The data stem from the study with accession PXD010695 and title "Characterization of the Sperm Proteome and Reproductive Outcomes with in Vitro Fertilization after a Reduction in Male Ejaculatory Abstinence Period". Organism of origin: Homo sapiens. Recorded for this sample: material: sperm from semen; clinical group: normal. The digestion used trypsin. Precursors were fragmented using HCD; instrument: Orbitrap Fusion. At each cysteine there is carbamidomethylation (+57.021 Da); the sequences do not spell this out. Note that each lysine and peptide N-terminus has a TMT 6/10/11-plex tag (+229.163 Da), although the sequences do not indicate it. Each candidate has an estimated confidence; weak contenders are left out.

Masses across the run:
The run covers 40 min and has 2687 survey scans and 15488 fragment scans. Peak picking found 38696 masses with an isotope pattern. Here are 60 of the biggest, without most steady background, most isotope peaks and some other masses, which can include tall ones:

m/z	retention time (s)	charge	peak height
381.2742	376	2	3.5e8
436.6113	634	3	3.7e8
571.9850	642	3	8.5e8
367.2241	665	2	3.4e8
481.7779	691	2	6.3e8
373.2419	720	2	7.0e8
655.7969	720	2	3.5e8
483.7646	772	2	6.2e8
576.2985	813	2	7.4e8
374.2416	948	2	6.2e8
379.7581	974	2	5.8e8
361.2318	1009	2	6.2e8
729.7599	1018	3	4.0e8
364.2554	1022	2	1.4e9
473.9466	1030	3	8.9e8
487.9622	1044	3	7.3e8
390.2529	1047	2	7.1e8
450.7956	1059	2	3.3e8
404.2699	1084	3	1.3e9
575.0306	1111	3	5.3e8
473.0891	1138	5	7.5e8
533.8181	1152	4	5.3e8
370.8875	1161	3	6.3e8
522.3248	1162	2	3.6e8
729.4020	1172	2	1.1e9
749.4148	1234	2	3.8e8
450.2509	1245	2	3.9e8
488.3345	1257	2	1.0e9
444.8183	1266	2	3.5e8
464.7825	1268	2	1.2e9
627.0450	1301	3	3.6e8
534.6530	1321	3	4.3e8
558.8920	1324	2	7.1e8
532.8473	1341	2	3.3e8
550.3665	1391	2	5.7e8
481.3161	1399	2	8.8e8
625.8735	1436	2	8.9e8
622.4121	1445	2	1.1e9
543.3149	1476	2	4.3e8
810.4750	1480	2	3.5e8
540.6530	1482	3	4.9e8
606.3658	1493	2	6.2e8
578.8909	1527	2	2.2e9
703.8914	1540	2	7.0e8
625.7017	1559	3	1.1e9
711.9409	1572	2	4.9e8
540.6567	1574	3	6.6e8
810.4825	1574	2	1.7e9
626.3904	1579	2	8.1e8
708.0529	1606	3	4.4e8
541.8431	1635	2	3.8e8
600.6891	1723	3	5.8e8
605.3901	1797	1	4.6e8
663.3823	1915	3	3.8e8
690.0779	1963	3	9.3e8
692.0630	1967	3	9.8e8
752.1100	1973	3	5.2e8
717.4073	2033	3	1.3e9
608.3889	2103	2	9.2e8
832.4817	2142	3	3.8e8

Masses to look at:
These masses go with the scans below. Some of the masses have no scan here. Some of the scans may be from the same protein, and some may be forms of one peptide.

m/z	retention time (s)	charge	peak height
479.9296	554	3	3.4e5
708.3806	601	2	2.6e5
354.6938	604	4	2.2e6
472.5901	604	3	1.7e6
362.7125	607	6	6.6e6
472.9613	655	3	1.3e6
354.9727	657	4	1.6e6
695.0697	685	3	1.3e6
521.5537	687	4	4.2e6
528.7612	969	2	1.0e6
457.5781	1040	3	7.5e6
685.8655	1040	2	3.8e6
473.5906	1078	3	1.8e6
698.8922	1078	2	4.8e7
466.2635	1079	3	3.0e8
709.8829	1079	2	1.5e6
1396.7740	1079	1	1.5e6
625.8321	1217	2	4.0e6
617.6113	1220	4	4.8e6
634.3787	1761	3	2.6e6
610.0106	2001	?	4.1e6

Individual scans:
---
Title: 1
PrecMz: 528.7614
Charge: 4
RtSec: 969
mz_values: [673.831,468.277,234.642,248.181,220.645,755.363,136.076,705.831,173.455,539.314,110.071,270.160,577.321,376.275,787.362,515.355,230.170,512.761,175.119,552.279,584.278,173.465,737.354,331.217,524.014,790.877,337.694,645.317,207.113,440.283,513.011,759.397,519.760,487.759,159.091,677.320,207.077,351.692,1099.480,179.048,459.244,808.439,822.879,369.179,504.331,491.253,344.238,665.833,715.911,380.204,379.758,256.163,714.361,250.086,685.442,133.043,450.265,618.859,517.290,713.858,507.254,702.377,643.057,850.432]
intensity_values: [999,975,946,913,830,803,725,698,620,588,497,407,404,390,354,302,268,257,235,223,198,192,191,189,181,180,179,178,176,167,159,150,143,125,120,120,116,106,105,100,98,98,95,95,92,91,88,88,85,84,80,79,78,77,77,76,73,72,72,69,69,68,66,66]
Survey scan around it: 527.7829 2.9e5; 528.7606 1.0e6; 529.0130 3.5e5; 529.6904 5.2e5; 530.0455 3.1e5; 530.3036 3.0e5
Fragment annotation: nothing assigned
Candidate: unidentified

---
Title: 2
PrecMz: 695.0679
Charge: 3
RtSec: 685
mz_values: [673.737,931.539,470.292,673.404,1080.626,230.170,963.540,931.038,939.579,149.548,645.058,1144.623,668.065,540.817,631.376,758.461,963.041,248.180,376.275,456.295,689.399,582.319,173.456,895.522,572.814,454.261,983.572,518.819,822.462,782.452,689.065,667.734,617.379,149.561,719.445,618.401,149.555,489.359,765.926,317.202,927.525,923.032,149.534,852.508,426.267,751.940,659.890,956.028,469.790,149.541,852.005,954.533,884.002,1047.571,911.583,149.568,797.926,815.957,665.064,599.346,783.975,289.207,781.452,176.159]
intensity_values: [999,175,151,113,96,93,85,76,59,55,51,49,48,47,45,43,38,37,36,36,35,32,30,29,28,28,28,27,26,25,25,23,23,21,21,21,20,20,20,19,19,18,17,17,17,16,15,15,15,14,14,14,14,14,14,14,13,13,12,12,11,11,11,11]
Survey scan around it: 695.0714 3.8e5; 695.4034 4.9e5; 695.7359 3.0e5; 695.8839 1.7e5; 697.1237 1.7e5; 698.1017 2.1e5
Fragment annotation: {"376.275": "y1+", "489.359": "y2+", "618.401": "y3+", "822.462": "y5+", "1047.571": "y7+", "1144.623": "y8+", "572.814": "y8++", "884.002": "y11++", "317.202": "b1+", "454.261": "b2+", "582.319": "b3+", "939.579": "b4+", "470.292": "b4++", "518.819": "b5++", "631.376": "b7++", "659.890": "b8++", "797.926": "b10++", "758.461": "y5-CH4SO+", "983.572": "y7-CH4SO+", "1080.626": "y8-CH4SO+", "540.817": "y8-CH4SO++", "852.005": "y11-CH4SO++", "289.207": "a1+", "426.267": "a2+", "911.583": "a4+", "673.737": "precursor-CH4SO+++", "689.065": "precursor-H2O+++", "689.399": "precursor-NH3+++", "230.170": "whole tag", "852.508": "y11-CH4SO++ 13C"}
Candidate: SHQKPPQGM(+15.99)EIK
Reliability: 99%
Protein: Phosphoacetylglucosamine mutase (PGM3, O95394)

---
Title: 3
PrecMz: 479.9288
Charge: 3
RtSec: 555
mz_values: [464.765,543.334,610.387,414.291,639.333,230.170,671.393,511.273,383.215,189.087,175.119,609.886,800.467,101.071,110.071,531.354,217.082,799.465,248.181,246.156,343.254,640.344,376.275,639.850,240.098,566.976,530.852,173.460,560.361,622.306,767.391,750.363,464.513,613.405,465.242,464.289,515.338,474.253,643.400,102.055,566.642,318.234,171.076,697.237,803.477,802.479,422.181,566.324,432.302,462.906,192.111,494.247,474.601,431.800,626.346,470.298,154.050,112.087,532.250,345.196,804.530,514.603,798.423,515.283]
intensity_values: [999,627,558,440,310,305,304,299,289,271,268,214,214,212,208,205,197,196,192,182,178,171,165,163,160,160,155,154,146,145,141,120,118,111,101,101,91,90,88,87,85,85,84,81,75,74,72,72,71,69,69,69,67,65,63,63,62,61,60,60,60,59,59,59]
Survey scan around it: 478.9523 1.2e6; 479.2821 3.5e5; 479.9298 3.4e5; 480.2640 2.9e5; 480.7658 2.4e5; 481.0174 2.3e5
Fragment annotation: {"175.119": "y1+", "246.156": "y2+", "383.215": "y3+", "192.111": "y3++", "511.273": "y4+", "639.333": "y5+", "767.391": "y6+", "343.254": "b1+", "414.291": "b2+", "543.334": "b3+", "671.393": "b4+", "494.247": "y4-NH3+", "622.306": "y5-NH3+", "750.363": "y6-NH3+", "515.338": "a3+", "643.400": "a4+", "474.253": "precursor-NH3+++", "101.071": "imm Q", "102.055": "imm E", "110.071": "imm H", "112.087": "imm R-NH3", "230.170": "whole tag"}
Candidate: LAEQQQQHAR
Reliability: 99%
Protein: Centrosomal protein of 72 kDa (CEP72, Q9P209)

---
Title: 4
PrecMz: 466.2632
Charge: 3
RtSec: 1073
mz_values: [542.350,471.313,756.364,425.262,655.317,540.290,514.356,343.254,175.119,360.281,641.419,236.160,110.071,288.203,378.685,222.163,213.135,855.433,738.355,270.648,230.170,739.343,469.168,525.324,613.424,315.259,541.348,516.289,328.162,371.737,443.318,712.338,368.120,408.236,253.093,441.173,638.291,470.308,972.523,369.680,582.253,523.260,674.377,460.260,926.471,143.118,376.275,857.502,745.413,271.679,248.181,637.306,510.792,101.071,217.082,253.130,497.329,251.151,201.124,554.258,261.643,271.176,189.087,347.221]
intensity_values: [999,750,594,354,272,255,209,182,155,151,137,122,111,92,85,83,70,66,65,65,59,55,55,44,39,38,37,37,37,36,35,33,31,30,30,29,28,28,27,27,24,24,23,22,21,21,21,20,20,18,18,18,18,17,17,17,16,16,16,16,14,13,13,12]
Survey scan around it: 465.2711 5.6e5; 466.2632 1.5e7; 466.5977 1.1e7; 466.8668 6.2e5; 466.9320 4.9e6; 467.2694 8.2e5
Fragment annotation: {"175.119": "y1+", "288.203": "y2+", "425.262": "y3+", "213.135": "y3++", "540.290": "y4+", "270.648": "y4++", "655.317": "y5+", "328.162": "y5++", "756.364": "y6+", "378.685": "y6++", "855.433": "y7+", "926.471": "y8+", "343.254": "b1+", "471.313": "b2+", "542.350": "b3+", "641.419": "b4+", "857.502": "b6+", "972.523": "b7+", "271.176": "y2-NH3+", "408.236": "y3-NH3+", "523.260": "y4-NH3+", "261.643": "y4-H2O++", "637.306": "y5-H2O+", "638.291": "y5-NH3+", "738.355": "y6-H2O+", "739.343": "y6-NH3+", "369.680": "y6-H2O++", "525.324": "b3-NH3+", "315.259": "a1+", "443.318": "a2+", "514.356": "a3+", "613.424": "a4+", "460.260": "precursor-H2O+++", "189.087": "internal-TD-CO", "201.124": "internal-VT", "217.082": "internal-TD", "251.151": "internal-HI", "253.093": "internal-DH", "368.120": "internal-DDH", "469.168": "internal-TDDH", "101.071": "imm Q", "110.071": "imm H", "230.170": "whole tag"}
Candidate: LQAVTDDHIR
Reliability: 99%
Protein: Flavin reductase (NADPH) (BLVRB, P30043)

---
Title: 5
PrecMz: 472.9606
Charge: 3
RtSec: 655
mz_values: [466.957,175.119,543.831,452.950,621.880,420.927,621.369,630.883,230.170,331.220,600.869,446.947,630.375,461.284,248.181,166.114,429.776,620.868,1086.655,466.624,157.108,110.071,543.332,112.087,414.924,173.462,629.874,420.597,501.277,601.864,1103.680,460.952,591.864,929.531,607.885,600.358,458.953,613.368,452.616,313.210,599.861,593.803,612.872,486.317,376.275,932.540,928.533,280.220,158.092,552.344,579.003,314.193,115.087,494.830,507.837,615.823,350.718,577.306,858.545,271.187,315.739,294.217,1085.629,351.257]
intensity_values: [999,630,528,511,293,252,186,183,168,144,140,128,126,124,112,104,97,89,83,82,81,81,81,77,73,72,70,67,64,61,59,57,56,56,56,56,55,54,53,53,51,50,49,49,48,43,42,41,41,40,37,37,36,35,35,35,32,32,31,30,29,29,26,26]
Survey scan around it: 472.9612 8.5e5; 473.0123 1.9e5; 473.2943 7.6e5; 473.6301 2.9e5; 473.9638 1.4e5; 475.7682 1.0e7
Fragment annotation: {"175.119": "y1+", "331.220": "y2+", "166.114": "y2++", "294.217": "b1++", "858.545": "b4+", "429.776": "b4++", "486.317": "b5++", "1086.655": "b6+", "543.831": "b6++", "621.880": "b7++", "157.108": "y1-H2O+", "158.092": "y1-NH3+", "313.210": "y2-H2O+", "314.193": "y2-NH3+", "612.872": "b7-H2O++", "613.368": "b7-NH3++", "466.957": "precursor-H2O+++", "112.087": "imm R-NH3", "230.170": "whole tag"}
Candidate: KAAELDRR
Reliability: 98%
Protein: Secretory carrier-associated membrane protein 1 (SCAMP1, O15126)

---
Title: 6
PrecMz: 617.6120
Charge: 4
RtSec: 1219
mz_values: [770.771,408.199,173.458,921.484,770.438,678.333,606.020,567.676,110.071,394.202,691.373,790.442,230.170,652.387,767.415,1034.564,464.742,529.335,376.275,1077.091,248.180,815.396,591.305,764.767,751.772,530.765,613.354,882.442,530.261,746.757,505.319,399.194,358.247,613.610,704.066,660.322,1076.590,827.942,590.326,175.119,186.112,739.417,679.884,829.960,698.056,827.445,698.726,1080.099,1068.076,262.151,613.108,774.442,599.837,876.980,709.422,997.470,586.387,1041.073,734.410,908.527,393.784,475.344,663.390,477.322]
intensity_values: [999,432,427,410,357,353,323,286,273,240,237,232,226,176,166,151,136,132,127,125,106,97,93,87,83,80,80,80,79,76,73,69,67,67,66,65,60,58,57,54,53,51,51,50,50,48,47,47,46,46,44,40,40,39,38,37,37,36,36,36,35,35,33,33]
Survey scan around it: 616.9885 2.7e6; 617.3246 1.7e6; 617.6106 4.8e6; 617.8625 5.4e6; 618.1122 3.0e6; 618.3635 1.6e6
Fragment annotation: {"376.275": "y1+", "505.319": "y2+", "652.387": "y3+", "767.415": "y4+", "882.442": "y5+", "997.470": "y6+", "734.410": "y8++", "827.445": "y10++", "876.980": "y11++", "704.066": "y12+++", "358.247": "b2++", "529.335": "b8+++", "567.676": "b9+++", "908.527": "b10++", "606.020": "b10+++", "698.056": "b12+++", "613.108": "precursor-H2O++++", "613.354": "precursor-NH3++++", "230.170": "whole tag", "613.610": "precursor-NH3++++ 13C", "827.942": "y10++ 13C"}
Candidate: QKVGELKDDDFEK
Reliability: 99%
Protein: Dual specificity mitogen-activated protein kinase kinase 1 (MAP2K1, Q02750)
Probable co-eluting peptide: MTESHLMVTSQSLR (3+), giving y1+ 175.119, y5+ 590.326, b3+ 591.305, b4+ 678.333, y6+ 691.373, y7+ 790.442, b5+ 815.396, y8+ 921.484, y9+ 1034.564

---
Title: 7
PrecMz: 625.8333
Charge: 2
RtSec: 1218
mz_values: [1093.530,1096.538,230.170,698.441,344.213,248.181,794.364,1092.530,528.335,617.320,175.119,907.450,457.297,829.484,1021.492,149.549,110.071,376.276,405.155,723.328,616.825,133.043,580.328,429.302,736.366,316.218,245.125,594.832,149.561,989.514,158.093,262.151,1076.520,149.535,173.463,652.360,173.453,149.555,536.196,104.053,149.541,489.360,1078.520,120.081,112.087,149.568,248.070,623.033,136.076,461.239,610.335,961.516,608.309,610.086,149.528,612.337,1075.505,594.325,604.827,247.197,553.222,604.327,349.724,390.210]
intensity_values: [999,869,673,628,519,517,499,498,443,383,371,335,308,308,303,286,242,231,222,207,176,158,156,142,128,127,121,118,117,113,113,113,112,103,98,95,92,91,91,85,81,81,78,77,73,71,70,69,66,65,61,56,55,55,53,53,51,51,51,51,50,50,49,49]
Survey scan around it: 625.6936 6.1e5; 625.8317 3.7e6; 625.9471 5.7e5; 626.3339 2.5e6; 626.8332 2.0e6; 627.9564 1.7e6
Fragment annotation: {"175.119": "y1+", "262.151": "y2+", "553.222": "y4+", "723.328": "y6+", "794.364": "y7+", "907.450": "y8+", "344.213": "b1+", "457.297": "b2+", "528.335": "b3+", "698.441": "b5+", "829.484": "b6+", "989.514": "b7+", "158.093": "y1-NH3+", "245.125": "y2-NH3+", "405.155": "y3-NH3+", "536.196": "y4-NH3+", "316.218": "a1+", "429.302": "a2+", "961.516": "a7+", "616.825": "precursor-H2O++", "617.320": "precursor-NH3++", "248.070": "internal-CS", "104.053": "imm M", "112.087": "imm R-NH3", "133.043": "imm C(cam)", "230.170": "whole tag"}
Candidate: NLAVAMCSR
Reliability: 99%
Protein: Proteasome assembly chaperone 4 (PSMG4, Q5JS54)

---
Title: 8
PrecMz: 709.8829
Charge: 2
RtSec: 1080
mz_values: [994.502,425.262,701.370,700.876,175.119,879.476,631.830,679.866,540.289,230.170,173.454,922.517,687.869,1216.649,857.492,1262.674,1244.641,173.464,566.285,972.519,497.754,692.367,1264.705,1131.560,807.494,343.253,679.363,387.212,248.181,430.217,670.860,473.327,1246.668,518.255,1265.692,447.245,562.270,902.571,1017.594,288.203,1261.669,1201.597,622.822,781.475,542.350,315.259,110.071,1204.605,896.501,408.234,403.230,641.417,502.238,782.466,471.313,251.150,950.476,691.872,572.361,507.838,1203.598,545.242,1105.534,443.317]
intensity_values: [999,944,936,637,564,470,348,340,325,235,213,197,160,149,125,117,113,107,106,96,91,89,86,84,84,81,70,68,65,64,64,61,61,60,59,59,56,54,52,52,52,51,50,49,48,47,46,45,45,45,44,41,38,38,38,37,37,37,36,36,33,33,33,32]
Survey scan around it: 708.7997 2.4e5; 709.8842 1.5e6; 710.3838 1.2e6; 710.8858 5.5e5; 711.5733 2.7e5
Relative to scan 4, the neutral mass is about 21.98 Da heavier. Recurring here: scan 4's b1+, b2+, b3+, b4+, y1+, y2+, y3+ and y4+. Moved by the same mass: scan 4's b6+ to 879.476, b7+ to 994.502.
Fragment annotation: {"175.119": "y1+", "288.203": "y2+", "425.262": "y3+", "540.289": "y4+", "343.253": "b1+", "471.313": "b2+", "542.350": "b3+", "641.417": "b4+", "879.476": "b6+", "994.502": "b7+", "1131.560": "b8+", "566.285": "b8++", "1244.641": "b9+", "622.822": "b9++", "408.234": "y3-NH3+", "315.259": "a1+", "443.317": "a2+", "1216.649": "a9+", "700.876": "precursor-H2O++", "701.370": "precursor-NH3++", "251.150": "internal-HI", "110.071": "imm H", "230.170": "whole tag"}
Candidate: LQAVTDDHIR with a sodium ion in place of a proton (+21.982 Da); the site is not settled
Reliability: 85%
Alternative assignments: YGCIRDHLR (prob. 5%)
Another sequence also explains some of the peaks.
Protein: Flavin reductase (NADPH) (BLVRB, P30043)

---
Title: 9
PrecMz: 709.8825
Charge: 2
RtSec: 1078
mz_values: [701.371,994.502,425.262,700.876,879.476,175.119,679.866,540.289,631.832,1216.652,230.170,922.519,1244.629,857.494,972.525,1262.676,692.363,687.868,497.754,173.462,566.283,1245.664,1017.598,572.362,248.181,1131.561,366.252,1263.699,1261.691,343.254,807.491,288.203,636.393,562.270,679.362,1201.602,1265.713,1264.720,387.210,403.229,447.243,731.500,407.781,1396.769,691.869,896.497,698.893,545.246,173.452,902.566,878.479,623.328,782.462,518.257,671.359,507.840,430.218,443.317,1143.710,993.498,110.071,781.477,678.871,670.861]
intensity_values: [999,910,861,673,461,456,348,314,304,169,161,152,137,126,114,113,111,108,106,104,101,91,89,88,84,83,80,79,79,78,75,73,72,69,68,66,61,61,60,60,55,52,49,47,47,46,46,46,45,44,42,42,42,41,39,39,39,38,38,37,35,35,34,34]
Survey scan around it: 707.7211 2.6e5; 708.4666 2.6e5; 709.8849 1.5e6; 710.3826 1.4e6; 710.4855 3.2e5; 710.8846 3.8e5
Fragment annotation: {"175.119": "y1+", "288.203": "y2+", "425.262": "y3+", "540.289": "y4+", "879.476": "b5+", "994.502": "b6+", "497.754": "b6++", "1131.561": "b7+", "566.283": "b7++", "1244.629": "b8+", "679.362": "y5-NH3+", "1216.652": "a8+", "700.876": "precursor-H2O++", "701.371": "precursor-NH3++", "110.071": "imm H", "230.170": "whole tag"}
Candidate: YGCIRDHLR
Reliability: 60%

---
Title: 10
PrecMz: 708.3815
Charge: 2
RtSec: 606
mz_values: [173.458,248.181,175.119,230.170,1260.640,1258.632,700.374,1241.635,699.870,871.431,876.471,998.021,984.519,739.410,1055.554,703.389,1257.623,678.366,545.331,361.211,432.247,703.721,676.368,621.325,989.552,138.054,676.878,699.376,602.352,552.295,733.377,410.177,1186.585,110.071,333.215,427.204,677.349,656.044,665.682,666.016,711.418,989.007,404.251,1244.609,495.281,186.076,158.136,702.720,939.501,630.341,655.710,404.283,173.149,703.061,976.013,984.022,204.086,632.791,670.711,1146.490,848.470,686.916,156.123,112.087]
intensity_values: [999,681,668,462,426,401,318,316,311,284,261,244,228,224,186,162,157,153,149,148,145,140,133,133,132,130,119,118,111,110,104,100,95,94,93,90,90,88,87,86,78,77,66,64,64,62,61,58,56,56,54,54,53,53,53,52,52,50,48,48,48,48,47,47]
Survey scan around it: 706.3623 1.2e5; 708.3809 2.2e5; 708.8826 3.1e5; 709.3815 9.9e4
Fragment annotation: {"175.119": "y1+", "427.204": "y3+", "677.349": "y5+", "871.431": "y7+", "984.519": "y8+", "1055.554": "y9+", "361.211": "b1+", "432.247": "b2+", "545.331": "b3+", "602.352": "b4+", "739.410": "b5+", "876.471": "b6+", "989.552": "b7+", "495.281": "b7++", "1241.635": "b9+", "621.325": "b9++", "410.177": "y3-NH3+", "333.215": "a1+", "404.251": "a2+", "711.418": "a5+", "848.470": "a6+", "699.376": "precursor-H2O++", "699.870": "precursor-NH3++", "110.071": "imm H", "112.087": "imm R-NH3", "230.170": "whole tag", "700.374": "precursor-NH3++ 13C"}
Candidate: MAIGHHIHDR
Reliability: 99%
Protein: Myeloid leukemia factor 1 (MLF1, P58340)

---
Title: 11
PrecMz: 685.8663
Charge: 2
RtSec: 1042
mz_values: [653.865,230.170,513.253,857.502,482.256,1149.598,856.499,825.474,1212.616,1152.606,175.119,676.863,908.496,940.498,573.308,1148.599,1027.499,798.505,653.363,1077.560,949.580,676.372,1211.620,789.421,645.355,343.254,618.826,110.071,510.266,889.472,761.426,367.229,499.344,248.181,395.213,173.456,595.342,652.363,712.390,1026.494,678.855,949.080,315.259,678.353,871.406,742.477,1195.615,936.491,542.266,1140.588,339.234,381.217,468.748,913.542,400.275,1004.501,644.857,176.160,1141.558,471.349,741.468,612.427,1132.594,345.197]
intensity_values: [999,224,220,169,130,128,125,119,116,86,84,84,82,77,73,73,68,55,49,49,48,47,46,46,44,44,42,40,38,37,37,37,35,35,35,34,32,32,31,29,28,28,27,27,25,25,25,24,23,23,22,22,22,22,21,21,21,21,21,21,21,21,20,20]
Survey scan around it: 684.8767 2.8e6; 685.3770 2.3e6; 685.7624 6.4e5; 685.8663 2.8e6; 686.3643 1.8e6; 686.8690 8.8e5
Fragment annotation: {"175.119": "y1+", "889.472": "y7+", "1004.501": "y8+", "367.229": "b1+", "482.256": "b2+", "595.342": "b3+", "652.363": "b4+", "789.421": "b5+", "395.213": "b5++", "936.491": "b6+", "468.748": "b6++", "542.266": "b7++", "712.390": "y6-CH4SO+", "825.474": "y7-CH4SO+", "940.498": "y8-CH4SO+", "339.234": "a1+", "761.426": "a5+", "908.496": "a6+", "653.865": "precursor-CH4SO++", "676.863": "precursor-H2O++", "110.071": "imm H", "230.170": "whole tag"}
Candidate: HDLGHFM(+15.99)LR
Reliability: 99%
Protein: Flavin reductase (NADPH) (BLVRB, P30043)
Probable co-eluting peptide: LGVIEDHSNR (2+), giving b2+ 400.275, b3+ 499.344, y4+ 513.253, b4+ 612.427, b5+ 741.468, b6+ 856.499, y9+ 1026.494

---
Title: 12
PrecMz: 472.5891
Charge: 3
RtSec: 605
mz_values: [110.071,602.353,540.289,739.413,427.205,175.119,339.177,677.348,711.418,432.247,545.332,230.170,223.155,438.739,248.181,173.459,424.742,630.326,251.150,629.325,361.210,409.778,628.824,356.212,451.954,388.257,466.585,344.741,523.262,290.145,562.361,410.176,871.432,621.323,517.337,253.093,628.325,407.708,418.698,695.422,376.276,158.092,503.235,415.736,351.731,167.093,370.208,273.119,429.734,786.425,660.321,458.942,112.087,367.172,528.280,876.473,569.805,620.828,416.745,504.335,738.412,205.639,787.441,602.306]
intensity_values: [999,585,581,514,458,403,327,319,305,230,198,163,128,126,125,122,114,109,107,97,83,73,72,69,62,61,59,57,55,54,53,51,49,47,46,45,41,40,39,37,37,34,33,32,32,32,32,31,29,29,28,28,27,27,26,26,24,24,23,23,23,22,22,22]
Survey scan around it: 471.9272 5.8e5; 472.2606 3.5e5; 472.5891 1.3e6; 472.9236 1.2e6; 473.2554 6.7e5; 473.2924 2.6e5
Same neutral mass as scan 10, in a different charge state and at about the same time. Recurring here: scan 10's b4+, b5+, b6+, b9++, y1+, y3+, y5+ and y7+.
Fragment annotation: {"175.119": "y1+", "290.145": "y2+", "427.205": "y3+", "540.289": "y4+", "677.348": "y5+", "339.177": "y5++", "407.708": "y6++", "871.432": "y7+", "528.280": "y9++", "361.210": "b1+", "432.247": "b2+", "545.332": "b3+", "602.353": "b4+", "739.413": "b5+", "370.208": "b5++", "876.473": "b6+", "438.739": "b6++", "621.323": "b9++", "158.092": "y1-NH3+", "273.119": "y2-NH3+", "410.176": "y3-NH3+", "523.262": "y4-NH3+", "660.321": "y5-NH3+", "429.734": "b6-H2O++", "517.337": "a3+", "711.418": "a5+", "466.585": "precursor-H2O+++", "223.155": "internal-HI-CO", "251.150": "internal-HI", "253.093": "internal-HD", "503.235": "internal-HIHD", "110.071": "imm H", "112.087": "imm R-NH3", "230.170": "whole tag"}
Candidate: MAIGHHIHDR
Reliability: 99%
Protein: Myeloid leukemia factor 1 (MLF1, P58340)

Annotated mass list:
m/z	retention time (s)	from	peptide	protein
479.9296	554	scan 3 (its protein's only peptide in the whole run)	LAEQQQQHAR	CEP72 (rests on one peptide)
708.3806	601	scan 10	MAIGHHIHDR	MLF1
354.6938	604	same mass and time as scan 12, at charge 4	MAIGHHIHDR	MLF1
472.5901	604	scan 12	MAIGHHIHDR	MLF1
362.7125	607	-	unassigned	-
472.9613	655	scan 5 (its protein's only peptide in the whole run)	KAAELDRR	SCAMP1 (rests on one peptide)
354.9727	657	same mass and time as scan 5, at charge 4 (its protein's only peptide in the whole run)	KAAELDRR	SCAMP1 (rests on one peptide)
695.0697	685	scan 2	SHQKPPQGM(+15.99)EIK	PGM3
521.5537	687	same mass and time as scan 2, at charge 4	SHQKPPQGM(+15.99)EIK	PGM3
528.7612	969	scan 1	unassigned	-
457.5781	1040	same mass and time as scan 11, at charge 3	HDLGHFM(+15.99)LR	BLVRB
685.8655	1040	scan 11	HDLGHFM(+15.99)LR	BLVRB
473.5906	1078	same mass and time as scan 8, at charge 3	LQAVTDDHIR with a sodium ion in place of a proton (+21.982 Da) (unlocalised)	BLVRB
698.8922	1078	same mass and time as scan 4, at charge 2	LQAVTDDHIR	BLVRB
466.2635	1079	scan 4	LQAVTDDHIR	BLVRB
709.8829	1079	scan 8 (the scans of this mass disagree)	LQAVTDDHIR with a sodium ion in place of a proton (+21.982 Da) (unlocalised)	BLVRB
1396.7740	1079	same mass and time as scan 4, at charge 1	LQAVTDDHIR	BLVRB
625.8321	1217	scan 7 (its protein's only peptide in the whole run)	NLAVAMCSR	PSMG4 (rests on one peptide)
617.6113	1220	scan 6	QKVGELKDDDFEK	MAP2K1
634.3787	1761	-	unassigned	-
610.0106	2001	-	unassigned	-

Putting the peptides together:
- Scans 4, 8 and 11: 2 peptides of Flavin reductase (NADPH) (BLVRB, P30043). These scans cover residues 125-134 and 179-187 of its 206 residues.